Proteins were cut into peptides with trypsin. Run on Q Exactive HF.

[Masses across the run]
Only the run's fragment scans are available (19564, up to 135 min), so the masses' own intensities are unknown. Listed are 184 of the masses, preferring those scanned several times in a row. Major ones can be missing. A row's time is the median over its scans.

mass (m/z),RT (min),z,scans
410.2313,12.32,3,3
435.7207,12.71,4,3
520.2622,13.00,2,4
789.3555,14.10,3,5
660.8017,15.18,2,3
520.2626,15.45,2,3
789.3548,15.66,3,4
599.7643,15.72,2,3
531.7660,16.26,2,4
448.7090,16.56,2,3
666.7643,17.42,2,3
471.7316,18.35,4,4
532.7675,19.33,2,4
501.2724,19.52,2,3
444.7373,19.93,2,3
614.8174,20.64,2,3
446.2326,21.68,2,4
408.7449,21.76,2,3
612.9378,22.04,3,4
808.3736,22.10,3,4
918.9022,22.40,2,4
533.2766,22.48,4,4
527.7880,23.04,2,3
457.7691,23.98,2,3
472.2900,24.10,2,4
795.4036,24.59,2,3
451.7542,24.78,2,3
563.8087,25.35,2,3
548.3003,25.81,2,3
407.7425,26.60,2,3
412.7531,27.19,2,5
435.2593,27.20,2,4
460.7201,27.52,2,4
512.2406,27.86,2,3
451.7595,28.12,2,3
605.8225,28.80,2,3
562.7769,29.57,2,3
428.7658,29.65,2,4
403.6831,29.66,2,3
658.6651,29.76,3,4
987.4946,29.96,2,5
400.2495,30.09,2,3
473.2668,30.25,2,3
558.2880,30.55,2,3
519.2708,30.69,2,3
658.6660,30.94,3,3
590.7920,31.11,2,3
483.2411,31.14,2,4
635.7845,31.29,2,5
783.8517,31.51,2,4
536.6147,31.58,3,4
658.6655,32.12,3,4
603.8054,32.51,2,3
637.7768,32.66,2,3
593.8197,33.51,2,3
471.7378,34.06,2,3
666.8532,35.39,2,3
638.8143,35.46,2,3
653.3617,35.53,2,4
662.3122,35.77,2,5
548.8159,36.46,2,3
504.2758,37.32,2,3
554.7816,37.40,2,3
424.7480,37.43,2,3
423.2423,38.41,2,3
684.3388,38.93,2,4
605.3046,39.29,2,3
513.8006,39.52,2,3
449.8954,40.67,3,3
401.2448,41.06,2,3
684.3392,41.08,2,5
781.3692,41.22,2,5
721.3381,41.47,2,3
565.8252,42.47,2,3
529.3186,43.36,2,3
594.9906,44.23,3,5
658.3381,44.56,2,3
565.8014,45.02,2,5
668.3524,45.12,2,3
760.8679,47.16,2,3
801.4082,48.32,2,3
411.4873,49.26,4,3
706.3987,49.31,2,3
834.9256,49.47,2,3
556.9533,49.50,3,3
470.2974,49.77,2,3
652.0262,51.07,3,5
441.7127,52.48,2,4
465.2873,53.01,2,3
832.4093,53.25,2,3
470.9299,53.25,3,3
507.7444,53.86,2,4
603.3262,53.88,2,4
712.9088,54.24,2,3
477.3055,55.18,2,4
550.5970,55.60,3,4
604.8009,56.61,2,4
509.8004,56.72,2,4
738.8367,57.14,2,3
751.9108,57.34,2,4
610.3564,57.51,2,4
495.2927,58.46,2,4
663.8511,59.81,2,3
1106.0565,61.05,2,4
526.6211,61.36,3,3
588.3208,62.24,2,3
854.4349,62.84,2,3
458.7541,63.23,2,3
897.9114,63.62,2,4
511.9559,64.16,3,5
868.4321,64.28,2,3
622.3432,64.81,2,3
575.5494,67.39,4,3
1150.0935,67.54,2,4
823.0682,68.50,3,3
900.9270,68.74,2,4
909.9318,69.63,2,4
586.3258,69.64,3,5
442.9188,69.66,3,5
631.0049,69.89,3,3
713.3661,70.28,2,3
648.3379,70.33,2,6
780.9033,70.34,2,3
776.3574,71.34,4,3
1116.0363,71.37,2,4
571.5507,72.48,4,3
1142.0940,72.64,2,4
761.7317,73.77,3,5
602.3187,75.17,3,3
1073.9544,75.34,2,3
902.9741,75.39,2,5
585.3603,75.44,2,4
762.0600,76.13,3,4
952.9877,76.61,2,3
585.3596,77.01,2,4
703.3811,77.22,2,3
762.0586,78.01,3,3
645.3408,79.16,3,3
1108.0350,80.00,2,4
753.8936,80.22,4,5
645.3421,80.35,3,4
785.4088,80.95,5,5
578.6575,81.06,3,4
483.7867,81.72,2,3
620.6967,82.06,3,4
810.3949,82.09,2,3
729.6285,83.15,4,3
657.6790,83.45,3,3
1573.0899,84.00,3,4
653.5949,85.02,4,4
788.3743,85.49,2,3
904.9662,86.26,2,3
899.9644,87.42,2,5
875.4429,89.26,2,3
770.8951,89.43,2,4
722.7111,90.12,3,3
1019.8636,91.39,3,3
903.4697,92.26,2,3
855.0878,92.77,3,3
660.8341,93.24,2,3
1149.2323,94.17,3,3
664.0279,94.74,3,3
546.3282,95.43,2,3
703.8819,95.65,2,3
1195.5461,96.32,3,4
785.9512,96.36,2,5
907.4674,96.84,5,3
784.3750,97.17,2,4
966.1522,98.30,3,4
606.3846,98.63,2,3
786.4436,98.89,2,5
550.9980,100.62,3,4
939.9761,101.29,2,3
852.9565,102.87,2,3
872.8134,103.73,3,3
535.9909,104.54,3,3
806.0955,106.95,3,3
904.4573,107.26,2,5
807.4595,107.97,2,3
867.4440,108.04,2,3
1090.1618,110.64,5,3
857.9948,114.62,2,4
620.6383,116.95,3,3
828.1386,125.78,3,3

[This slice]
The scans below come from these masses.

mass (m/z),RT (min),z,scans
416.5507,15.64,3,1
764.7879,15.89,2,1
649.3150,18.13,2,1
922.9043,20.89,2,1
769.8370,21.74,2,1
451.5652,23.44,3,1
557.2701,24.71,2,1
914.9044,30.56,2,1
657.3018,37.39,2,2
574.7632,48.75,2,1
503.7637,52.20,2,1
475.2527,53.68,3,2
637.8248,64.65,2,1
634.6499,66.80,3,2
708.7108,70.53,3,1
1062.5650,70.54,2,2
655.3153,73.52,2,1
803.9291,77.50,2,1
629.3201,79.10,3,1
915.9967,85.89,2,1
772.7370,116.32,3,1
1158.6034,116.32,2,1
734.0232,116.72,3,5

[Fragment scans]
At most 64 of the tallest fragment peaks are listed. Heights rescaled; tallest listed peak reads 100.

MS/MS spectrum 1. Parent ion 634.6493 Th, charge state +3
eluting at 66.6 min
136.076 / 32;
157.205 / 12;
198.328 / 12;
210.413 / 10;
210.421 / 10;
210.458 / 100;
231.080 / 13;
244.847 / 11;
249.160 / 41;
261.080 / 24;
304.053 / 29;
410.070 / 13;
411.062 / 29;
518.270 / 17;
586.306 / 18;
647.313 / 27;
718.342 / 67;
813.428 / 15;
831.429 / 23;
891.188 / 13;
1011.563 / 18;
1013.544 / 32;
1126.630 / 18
Shortlist:
- NPAQALVEM(ox)TLAEQQSR (90%)
Fragment assignments:
518.270 → y4+
647.313 → y5+
718.342 → y6+
831.429 → y7+
813.428 → y7-H2O+

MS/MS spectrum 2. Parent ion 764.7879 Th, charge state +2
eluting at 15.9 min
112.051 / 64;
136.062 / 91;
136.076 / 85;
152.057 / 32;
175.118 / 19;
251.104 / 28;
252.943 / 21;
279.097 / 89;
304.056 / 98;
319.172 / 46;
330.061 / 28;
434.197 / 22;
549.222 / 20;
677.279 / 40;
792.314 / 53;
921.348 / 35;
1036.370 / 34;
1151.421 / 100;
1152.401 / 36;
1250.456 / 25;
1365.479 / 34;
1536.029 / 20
Shortlist:
- YDVDDEDQDDSGR (99%)
Fragment assignments:
175.118 → y1+
319.172 → y3+
434.197 → y4+
549.222 → y5+
677.279 → y6+
792.314 → y7+
921.348 → y8+
1036.370 → y9+
1151.421 → y10+
1250.456 → y11+
1365.479 → y12+
279.097 → b2+
251.104 → a2+
136.076 → Imm-Y

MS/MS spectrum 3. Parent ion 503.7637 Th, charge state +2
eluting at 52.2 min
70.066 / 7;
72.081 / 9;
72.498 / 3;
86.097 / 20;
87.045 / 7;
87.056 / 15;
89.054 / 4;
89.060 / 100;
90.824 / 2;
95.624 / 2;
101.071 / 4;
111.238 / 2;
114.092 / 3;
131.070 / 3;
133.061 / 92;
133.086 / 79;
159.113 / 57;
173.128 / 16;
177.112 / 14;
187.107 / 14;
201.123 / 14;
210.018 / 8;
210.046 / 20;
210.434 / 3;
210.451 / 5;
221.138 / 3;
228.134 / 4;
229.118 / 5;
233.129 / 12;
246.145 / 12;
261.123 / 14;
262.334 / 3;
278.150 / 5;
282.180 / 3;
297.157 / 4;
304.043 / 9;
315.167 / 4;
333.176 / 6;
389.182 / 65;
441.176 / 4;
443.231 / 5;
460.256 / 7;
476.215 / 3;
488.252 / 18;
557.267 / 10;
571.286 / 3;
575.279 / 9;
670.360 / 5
Shortlist:
- LNSLM(ox)SLVN (80%)
- LNSLM(ox)SVLN (15%)
These differ by one swap of neighbours.
Fragment assignments (first sequence):
133.061 → y1+
228.134 → b2+
315.167 → b3+
575.279 → b5+
297.157 → b3-H2O+
557.267 → b5-H2O+
72.081 → Imm-V
86.097 → Imm-L/I
87.056 → Imm-N

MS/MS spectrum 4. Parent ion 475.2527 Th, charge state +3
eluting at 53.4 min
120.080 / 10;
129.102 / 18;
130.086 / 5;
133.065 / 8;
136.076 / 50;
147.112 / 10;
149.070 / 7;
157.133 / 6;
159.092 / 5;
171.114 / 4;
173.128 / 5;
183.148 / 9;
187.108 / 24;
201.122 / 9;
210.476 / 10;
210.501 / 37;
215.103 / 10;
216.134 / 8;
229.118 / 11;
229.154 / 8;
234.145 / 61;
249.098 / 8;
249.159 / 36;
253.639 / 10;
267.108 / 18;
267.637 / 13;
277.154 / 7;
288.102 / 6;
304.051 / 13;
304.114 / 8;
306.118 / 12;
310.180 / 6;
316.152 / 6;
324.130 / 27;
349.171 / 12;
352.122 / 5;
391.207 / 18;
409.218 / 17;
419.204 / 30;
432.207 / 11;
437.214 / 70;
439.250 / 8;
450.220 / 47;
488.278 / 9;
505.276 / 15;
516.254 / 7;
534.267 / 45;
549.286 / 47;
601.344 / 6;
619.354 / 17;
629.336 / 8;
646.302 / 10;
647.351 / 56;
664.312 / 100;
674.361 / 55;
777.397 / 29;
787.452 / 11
Shortlist:
- EHGIPLLDVTDSK (99%)
Fragment assignments:
147.112 → y1+
234.145 → y2+
349.171 → y3+
450.220 → y4+
549.286 → y5+
664.312 → y6+
777.397 → y7+
267.108 → b2+
324.130 → b3+
437.214 → b4+
534.267 → b5+
267.637 → b5++
647.351 → b6+
129.102 → y1-H2O+
130.086 → y1-NH3+
216.134 → y2-H2O+
432.207 → y4-H2O+
646.302 → y6-H2O+
249.098 → b2-H2O+
306.118 → b3-H2O+
419.204 → b4-H2O+
516.254 → b5-H2O+
629.336 → b6-H2O+
409.218 → a4+
619.354 → a6+
171.114 → int GI
173.128 → int VT-CO
187.108 → int DV-CO
201.122 → int VT
215.103 → int DV
229.118 → int LD
304.114 → int TDS
316.152 → int DVT

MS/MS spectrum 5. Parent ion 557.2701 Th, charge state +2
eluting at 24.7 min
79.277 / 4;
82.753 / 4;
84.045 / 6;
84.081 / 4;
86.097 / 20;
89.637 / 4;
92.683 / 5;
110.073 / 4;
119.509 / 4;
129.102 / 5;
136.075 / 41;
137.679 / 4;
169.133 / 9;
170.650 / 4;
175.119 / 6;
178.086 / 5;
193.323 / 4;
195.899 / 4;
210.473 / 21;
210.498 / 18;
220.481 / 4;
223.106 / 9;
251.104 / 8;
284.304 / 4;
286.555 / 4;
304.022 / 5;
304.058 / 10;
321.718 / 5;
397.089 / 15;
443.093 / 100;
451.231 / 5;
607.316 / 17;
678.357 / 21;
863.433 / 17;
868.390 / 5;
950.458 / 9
Shortlist:
- YSGQAGVFER (99%)
Fragment assignments:
175.119 → y1+
451.231 → y3+
607.316 → y5+
678.357 → y6+
863.433 → y8+
950.458 → y9+
251.104 → b2+
223.106 → a2+
84.045 → Imm-E-H2O
136.075 → Imm-Y

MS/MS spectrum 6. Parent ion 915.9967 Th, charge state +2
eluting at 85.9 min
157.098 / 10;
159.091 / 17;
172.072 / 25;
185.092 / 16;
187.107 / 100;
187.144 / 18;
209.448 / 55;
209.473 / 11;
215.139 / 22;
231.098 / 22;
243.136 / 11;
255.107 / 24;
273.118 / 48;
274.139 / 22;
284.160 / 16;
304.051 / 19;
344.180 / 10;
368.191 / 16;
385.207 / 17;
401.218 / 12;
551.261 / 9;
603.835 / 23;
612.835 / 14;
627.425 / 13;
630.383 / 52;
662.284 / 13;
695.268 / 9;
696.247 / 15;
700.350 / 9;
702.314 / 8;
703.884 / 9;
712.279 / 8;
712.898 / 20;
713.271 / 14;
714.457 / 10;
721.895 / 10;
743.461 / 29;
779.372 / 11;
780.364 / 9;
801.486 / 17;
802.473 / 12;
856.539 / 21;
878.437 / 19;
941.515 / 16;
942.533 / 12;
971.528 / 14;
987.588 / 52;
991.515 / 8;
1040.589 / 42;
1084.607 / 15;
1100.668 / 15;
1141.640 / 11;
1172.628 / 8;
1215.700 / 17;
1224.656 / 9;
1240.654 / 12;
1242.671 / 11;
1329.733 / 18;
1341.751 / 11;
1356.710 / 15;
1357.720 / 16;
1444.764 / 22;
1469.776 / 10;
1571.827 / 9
Shortlist:
- TLWNGQKLVTTVTEIAG (90%)
Fragment assignments:
215.139 → b2+
401.218 → b3+
700.350 → b6+
941.515 → b8+
1040.589 → b9+
1141.640 → b10+
1242.671 → b11+
1341.751 → b12+
721.895 → b13++
1571.827 → b14+
1224.656 → b11-H2O+
612.835 → b11-H2O++
712.898 → b13-H2O++
187.144 → a2+
159.091 → Imm-W

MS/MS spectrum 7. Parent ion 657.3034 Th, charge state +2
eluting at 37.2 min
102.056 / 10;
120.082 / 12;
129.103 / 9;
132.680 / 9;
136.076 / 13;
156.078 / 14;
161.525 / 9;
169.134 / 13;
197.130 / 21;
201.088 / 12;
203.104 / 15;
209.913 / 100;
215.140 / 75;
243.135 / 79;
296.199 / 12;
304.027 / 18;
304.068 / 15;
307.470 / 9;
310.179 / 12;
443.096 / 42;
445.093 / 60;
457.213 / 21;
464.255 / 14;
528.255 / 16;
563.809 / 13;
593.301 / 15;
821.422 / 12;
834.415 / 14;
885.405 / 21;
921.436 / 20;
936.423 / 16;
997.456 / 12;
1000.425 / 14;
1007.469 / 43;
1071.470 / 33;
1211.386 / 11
Shortlist:
- IEADDIEAM(ox)YK (99%)
Fragment assignments:
310.179 → y2+
457.213 → y3+
528.255 → y4+
885.405 → y7+
1000.425 → y8+
1071.470 → y9+
243.135 → b2+
129.103 → y1-H2O+
464.255 → y4-CH4SO+
1007.469 → y9-CH4SO+
215.140 → a2+
102.056 → Imm-E
136.076 → Imm-Y

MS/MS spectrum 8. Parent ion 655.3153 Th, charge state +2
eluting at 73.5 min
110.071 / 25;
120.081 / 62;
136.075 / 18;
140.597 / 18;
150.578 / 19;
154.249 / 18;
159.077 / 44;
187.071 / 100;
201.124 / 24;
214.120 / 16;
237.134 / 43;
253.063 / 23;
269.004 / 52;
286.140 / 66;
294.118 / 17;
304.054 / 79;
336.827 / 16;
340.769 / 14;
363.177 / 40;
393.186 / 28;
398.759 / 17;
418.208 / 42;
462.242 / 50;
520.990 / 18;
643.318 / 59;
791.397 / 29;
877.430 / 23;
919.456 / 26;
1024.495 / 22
Shortlist:
- DAVFSFPQHVY (99%)
Fragment assignments:
418.208 → y3+
643.318 → y5+
1024.495 → y8+
187.071 → b2+
286.140 → b3+
159.077 → a2+
237.134 → int HV
363.177 → int PQH
462.242 → int PQHV
110.071 → Imm-H
120.081 → Imm-F
136.075 → Imm-Y

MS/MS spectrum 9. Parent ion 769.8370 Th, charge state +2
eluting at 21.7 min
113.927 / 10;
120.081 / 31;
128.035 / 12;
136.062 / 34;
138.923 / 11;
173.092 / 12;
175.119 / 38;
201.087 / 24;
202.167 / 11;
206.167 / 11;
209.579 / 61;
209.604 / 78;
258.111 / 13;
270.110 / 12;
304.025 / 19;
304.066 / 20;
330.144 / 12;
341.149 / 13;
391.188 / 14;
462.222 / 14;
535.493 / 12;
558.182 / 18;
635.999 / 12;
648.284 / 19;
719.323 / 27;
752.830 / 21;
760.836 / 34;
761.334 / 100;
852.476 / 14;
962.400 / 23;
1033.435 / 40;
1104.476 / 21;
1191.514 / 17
Shortlist:
- EAFSAANEAGEADEK (99%)
Fragment assignments:
391.188 → y3+
462.222 → y4+
648.284 → y6+
719.323 → y7+
962.400 → y9+
1033.435 → y10+
1104.476 → y11+
1191.514 → y12+
201.087 → b2+
330.144 → b3-H2O+
173.092 → a2+
760.836 → precursor-H2O++
761.334 → precursor-NH3++
258.111 → int EAG
120.081 → Imm-F

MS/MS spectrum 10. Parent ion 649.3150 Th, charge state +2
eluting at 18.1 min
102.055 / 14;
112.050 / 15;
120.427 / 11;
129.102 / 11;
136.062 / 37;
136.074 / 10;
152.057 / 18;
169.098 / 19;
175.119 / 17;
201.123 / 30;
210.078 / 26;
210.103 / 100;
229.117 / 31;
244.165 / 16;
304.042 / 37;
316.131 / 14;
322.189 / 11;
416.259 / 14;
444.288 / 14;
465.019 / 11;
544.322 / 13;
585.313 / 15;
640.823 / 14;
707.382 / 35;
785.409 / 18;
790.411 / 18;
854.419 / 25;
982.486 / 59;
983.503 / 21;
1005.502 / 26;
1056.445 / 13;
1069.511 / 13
Shortlist:
- VESQM(ox)YQQLR (99%)
Fragment assignments:
175.119 → y1+
416.259 → y3+
544.322 → y4+
707.382 → y5+
854.419 → y6+
982.486 → y7+
1069.511 → y8+
229.117 → b2+
201.123 → a2+
102.055 → Imm-E
136.074 → Imm-Y

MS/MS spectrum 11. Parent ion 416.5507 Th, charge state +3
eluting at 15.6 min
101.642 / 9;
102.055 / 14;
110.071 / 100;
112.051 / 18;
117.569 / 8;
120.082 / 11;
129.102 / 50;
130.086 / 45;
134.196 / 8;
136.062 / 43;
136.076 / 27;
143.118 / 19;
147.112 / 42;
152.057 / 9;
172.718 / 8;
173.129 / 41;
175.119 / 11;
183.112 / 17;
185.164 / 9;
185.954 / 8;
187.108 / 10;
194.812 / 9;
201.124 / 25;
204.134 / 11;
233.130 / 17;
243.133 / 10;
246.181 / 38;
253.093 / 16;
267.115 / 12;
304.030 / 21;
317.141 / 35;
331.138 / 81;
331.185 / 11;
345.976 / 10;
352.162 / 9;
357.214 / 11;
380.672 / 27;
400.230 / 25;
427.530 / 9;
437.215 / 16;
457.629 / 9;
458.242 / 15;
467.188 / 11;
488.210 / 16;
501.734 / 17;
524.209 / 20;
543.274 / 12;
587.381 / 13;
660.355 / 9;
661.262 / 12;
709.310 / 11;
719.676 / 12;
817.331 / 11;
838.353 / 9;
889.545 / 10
Shortlist:
- HDVDGHVIEVK (99%)
Fragment assignments:
147.112 → y1+
246.181 → y2+
587.381 → y5+
253.093 → b2+
352.162 → b3+
467.188 → b4+
524.209 → b5+
661.262 → b6+
331.138 → b6++
380.672 → b7++
437.215 → b8++
501.734 → b9++
129.102 → y1-H2O+
130.086 → y1-NH3+
357.214 → y3-H2O+
243.133 → int IE
102.055 → Imm-E
110.071 → Imm-H

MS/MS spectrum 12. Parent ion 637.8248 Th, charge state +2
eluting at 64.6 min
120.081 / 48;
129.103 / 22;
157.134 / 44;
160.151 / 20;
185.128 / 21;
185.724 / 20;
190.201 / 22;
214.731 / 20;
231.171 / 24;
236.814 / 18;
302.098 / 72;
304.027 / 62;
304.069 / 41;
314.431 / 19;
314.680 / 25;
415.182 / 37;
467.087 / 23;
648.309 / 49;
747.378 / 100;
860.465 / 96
Shortlist: no peptide assigned

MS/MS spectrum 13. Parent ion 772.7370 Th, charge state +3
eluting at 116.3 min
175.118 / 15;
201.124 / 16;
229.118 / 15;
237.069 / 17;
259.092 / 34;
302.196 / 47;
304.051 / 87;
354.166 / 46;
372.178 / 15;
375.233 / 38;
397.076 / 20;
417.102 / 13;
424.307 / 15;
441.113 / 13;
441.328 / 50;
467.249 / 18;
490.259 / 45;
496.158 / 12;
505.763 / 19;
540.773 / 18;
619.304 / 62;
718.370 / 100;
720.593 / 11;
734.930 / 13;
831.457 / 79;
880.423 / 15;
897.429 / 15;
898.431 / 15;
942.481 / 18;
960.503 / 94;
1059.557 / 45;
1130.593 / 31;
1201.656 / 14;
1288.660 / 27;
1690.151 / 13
Shortlist:
- EEILSNGATISAAVELVEDSIR (99%)
Fragment assignments:
175.118 → y1+
375.233 → y3+
490.259 → y4+
619.304 → y5+
718.370 → y6+
831.457 → y7+
960.503 → y8+
1059.557 → y9+
1130.593 → y10+
1201.656 → y11+
1288.660 → y12+
259.092 → b2+
372.178 → b3+
942.481 → y8-H2O+
354.166 → b3-H2O+
467.249 → b4-H2O+
897.429 → b9-H2O+
898.431 → b9-NH3+
201.124 → int LS
229.118 → int VE

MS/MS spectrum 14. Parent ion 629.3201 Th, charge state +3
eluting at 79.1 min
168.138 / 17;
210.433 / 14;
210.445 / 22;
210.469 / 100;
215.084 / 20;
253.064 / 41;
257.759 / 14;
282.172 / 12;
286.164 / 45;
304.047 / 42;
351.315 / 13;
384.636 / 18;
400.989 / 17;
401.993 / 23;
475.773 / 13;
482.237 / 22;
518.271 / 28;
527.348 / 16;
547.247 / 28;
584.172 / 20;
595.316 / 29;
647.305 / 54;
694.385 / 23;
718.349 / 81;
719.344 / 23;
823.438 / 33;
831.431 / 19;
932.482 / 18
Relative to scan 1, this peptide measures about 15.99 Da lighter. Recurring here: scan 1's y4+, y5+, y6+ and y7+.
Shortlist:
- NPAQALVEMTLAEQQSR (99%)
Fragment assignments:
518.271 → y4+
647.305 → y5+
718.349 → y6+
831.431 → y7+
932.482 → y8+
482.237 → b5+
595.316 → b6+
694.385 → b7+
823.438 → b8+

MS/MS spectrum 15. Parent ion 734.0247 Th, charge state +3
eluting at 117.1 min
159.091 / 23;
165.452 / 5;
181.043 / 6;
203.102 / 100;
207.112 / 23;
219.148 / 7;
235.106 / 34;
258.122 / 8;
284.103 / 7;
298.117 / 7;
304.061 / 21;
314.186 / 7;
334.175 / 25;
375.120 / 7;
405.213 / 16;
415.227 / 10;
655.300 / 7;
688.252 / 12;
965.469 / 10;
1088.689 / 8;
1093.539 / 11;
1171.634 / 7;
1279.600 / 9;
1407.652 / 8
Shortlist: no confident match

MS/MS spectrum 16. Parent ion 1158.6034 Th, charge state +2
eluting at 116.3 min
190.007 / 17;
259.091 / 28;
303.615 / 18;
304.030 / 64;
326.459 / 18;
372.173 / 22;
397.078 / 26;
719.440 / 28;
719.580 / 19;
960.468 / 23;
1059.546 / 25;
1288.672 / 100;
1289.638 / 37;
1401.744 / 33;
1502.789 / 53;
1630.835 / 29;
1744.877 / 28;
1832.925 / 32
Same neutral mass as scan 13, at another charge and at about the same time. Recurring here: that scan's b2+, b3+, y9+ and y12+.
Shortlist:
- EEILSNGATISAAVELVEDSIR (90%)
Fragment assignments:
1059.546 → y9+
1288.672 → y12+
1401.744 → y13+
1502.789 → y14+
1630.835 → y16+
1744.877 → y17+
259.091 → b2+
372.173 → b3+

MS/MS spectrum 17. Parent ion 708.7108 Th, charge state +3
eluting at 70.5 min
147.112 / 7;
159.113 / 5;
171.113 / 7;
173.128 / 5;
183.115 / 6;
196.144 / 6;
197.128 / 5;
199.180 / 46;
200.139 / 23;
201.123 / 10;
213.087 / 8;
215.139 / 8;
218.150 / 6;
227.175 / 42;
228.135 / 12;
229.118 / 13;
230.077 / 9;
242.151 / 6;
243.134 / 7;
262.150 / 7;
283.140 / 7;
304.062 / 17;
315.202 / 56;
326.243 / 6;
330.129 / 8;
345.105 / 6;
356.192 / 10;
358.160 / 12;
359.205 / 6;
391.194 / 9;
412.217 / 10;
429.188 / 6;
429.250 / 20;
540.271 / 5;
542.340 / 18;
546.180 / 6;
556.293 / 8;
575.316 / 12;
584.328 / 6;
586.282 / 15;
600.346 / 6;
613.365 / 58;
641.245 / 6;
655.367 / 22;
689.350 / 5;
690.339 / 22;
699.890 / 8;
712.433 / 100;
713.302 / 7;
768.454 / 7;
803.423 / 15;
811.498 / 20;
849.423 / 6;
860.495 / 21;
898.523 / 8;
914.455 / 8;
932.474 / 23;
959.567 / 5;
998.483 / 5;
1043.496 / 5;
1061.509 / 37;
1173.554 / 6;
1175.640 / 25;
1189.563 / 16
Shortlist:
- LIVEEAINDDNSVVALNPAK (99%)
Fragment assignments:
147.112 → y1+
218.150 → y2+
315.202 → y3+
429.250 → y4+
613.365 → y6+
712.433 → y7+
811.498 → y8+
227.175 → b2+
326.243 → b3+
584.328 → b5+
655.367 → b6+
768.454 → b7+
200.139 → y2-H2O+
201.123 → y2-NH3+
412.217 → y4-NH3+
199.180 → a2+
171.113 → int VA
229.118 → int VE
230.077 → int ND
283.140 → int NPA
330.129 → int EEA
345.105 → int NDD
358.160 → int VEE
Looks chimeric with: NLQEEIDALESR (2+), giving b2+ 228.135, y2+ 262.150, b3+ 356.192, y3+ 391.194, y5+ 575.316, y6+ 690.339, y7+ 803.423, y9+ 1061.509, y10+ 1189.563

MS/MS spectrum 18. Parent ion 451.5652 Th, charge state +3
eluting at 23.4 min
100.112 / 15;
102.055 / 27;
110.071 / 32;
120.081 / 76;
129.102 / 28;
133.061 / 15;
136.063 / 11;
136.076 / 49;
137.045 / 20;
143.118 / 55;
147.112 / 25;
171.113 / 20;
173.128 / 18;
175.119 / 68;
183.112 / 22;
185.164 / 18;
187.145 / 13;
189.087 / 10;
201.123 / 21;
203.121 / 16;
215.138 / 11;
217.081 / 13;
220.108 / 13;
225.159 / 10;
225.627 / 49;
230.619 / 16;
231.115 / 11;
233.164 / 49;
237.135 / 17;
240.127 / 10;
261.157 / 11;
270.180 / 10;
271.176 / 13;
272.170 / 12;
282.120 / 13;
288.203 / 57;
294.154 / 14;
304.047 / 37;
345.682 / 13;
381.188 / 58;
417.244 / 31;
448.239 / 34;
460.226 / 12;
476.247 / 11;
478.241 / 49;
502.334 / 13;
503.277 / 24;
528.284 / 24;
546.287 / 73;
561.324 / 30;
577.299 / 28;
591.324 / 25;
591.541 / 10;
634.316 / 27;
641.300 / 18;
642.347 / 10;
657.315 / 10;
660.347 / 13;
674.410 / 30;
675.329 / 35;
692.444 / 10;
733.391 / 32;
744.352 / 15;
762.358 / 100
Shortlist:
- VHGSPLSEEELR (99%)
Fragment assignments:
175.119 → y1+
288.203 → y2+
417.244 → y3+
546.287 → y4+
675.329 → y5+
762.358 → y6+
237.135 → b2+
294.154 → b3+
381.188 → b4+
478.241 → b5+
591.324 → b6+
271.176 → y2-NH3+
657.315 → y5-H2O+
744.352 → y6-H2O+
460.226 → b5-H2O+
230.619 → b5-H2O++
660.347 → b7-H2O+
282.120 → int HGS
102.055 → Imm-E
110.071 → Imm-H

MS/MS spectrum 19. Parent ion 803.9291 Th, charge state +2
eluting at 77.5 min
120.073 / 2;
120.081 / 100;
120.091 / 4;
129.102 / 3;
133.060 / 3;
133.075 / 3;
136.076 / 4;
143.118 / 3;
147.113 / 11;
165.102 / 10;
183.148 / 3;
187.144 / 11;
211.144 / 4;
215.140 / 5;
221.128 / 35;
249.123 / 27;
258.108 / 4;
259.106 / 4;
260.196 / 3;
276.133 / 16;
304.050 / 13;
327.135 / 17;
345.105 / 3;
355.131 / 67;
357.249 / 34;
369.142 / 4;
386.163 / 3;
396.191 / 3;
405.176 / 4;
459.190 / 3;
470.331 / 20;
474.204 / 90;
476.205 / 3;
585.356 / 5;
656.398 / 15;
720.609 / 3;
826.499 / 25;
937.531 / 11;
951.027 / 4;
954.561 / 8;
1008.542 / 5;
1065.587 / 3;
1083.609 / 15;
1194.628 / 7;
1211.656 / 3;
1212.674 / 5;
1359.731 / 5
Shortlist:
- TFFQEQGIADLPIK (99%)
Fragment assignments:
147.113 → y1+
260.196 → y2+
357.249 → y3+
470.331 → y4+
585.356 → y5+
656.398 → y6+
826.499 → y8+
954.561 → y9+
1083.609 → y10+
1211.656 → y11+
249.123 → b2+
396.191 → b3+
129.102 → y1-H2O+
937.531 → y9-NH3+
1065.587 → y10-H2O+
1194.628 → y11-NH3+
221.128 → a2+
183.148 → int LP-CO
211.144 → int LP
258.108 → int QE
276.133 → int FQ
405.176 → int FQE
120.081 → Imm-F

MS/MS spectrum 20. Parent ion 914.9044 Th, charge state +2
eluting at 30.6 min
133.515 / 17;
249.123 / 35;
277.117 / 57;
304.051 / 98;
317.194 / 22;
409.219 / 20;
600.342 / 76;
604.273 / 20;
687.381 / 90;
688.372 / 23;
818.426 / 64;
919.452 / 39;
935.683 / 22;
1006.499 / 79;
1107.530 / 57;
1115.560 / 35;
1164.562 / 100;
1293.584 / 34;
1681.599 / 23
Shortlist:
- FESGDEGTSTMSPSVAAR (99%)
Fragment assignments:
317.194 → y3+
600.342 → y6+
687.381 → y7+
818.426 → y8+
919.452 → y9+
1006.499 → y10+
1107.530 → y11+
1164.562 → y12+
277.117 → b2+
249.123 → a2+

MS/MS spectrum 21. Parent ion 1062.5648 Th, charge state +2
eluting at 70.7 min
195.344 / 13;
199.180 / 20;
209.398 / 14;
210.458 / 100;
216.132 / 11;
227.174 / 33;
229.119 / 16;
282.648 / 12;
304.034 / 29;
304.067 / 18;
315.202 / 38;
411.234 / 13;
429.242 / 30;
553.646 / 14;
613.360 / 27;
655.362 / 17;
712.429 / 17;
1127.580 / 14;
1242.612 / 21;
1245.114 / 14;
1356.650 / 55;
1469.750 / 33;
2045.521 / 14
Same neutral mass as scan 17, at another charge and at about the same time. The peaks in common include scan 17's b2+, b6+, y3+, y4+, y6+ and y7+.
Shortlist:
- LIVEEAINDDNSVVALNPAK (90%)
Fragment assignments:
315.202 → y3+
429.242 → y4+
613.360 → y6+
712.429 → y7+
1127.580 → y11+
1242.612 → y12+
1356.650 → y13+
1469.750 → y14+
227.174 → b2+
655.362 → b6+
411.234 → y4-H2O+
199.180 → a2+

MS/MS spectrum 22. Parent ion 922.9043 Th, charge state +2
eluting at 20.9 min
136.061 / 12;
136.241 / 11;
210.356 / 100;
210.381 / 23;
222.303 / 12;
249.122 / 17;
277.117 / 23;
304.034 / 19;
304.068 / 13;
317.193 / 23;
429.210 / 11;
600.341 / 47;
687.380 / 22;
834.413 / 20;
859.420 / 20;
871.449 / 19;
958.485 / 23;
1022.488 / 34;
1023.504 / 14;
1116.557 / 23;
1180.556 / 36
Compared with scan 20, this peptide measures about 16.00 Da heavier. Recurring here: that scan's b2+, y3+, y6+ and y7+. Moved by the same mass: scan 20's y8+ to 834.413, y10+ to 1022.488, y12+ to 1180.556.
Shortlist:
- FESGDEGTSTM(ox)SPSVAAR (90%)
Fragment assignments:
317.193 → y3+
600.341 → y6+
687.380 → y7+
834.413 → y8+
1022.488 → y10+
1180.556 → y12+
277.117 → b2+
1116.557 → y12-CH4SO+
249.122 → a2+

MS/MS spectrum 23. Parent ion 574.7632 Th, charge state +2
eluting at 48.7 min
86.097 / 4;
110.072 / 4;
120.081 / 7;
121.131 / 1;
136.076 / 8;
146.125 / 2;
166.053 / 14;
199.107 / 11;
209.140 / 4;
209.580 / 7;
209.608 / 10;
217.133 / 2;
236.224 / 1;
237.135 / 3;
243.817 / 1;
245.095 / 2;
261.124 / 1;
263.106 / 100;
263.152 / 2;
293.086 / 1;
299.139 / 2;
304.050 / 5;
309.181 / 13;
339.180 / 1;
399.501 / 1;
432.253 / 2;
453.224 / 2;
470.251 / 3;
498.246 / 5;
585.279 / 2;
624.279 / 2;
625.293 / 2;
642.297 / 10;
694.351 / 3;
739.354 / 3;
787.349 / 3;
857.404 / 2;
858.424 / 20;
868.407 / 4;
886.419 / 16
Shortlist:
- HVGGFSGPFPM(ox) (99%)
Fragment assignments:
166.053 → y1+
263.106 → y2+
237.135 → b2+
498.246 → b5+
585.279 → b6+
642.297 → b7+
739.354 → b8+
886.419 → b9+
199.107 → y2-CH4SO+
245.095 → y2-H2O+
868.407 → b9-H2O+
209.140 → a2+
470.251 → a5+
858.424 → a9+
110.072 → Imm-H
120.081 → Imm-F

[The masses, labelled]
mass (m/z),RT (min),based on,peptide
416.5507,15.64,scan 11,HDVDGHVIEVK
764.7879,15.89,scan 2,YDVDDEDQDDSGR
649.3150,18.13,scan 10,VESQM(ox)YQQLR
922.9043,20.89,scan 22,FESGDEGTSTM(ox)SPSVAAR
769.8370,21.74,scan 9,EAFSAANEAGEADEK
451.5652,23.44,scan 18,VHGSPLSEEELR
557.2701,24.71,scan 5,YSGQAGVFER
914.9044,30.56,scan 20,FESGDEGTSTMSPSVAAR
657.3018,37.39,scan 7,IEADDIEAM(ox)YK
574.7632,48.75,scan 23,HVGGFSGPFPM(ox)
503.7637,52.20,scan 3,LNSLM(ox)SLVN (uncertain)
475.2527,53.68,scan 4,EHGIPLLDVTDSK
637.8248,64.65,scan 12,unknown
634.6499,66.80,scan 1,NPAQALVEM(ox)TLAEQQSR
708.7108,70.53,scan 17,LIVEEAINDDNSVVALNPAK
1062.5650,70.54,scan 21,LIVEEAINDDNSVVALNPAK
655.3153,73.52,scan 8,DAVFSFPQHVY
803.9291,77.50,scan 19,TFFQEQGIADLPIK
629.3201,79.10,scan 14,NPAQALVEMTLAEQQSR
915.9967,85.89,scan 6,TLWNGQKLVTTVTEIAG
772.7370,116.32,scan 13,EEILSNGATISAAVELVEDSIR
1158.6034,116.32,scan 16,EEILSNGATISAAVELVEDSIR
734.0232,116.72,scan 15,unknown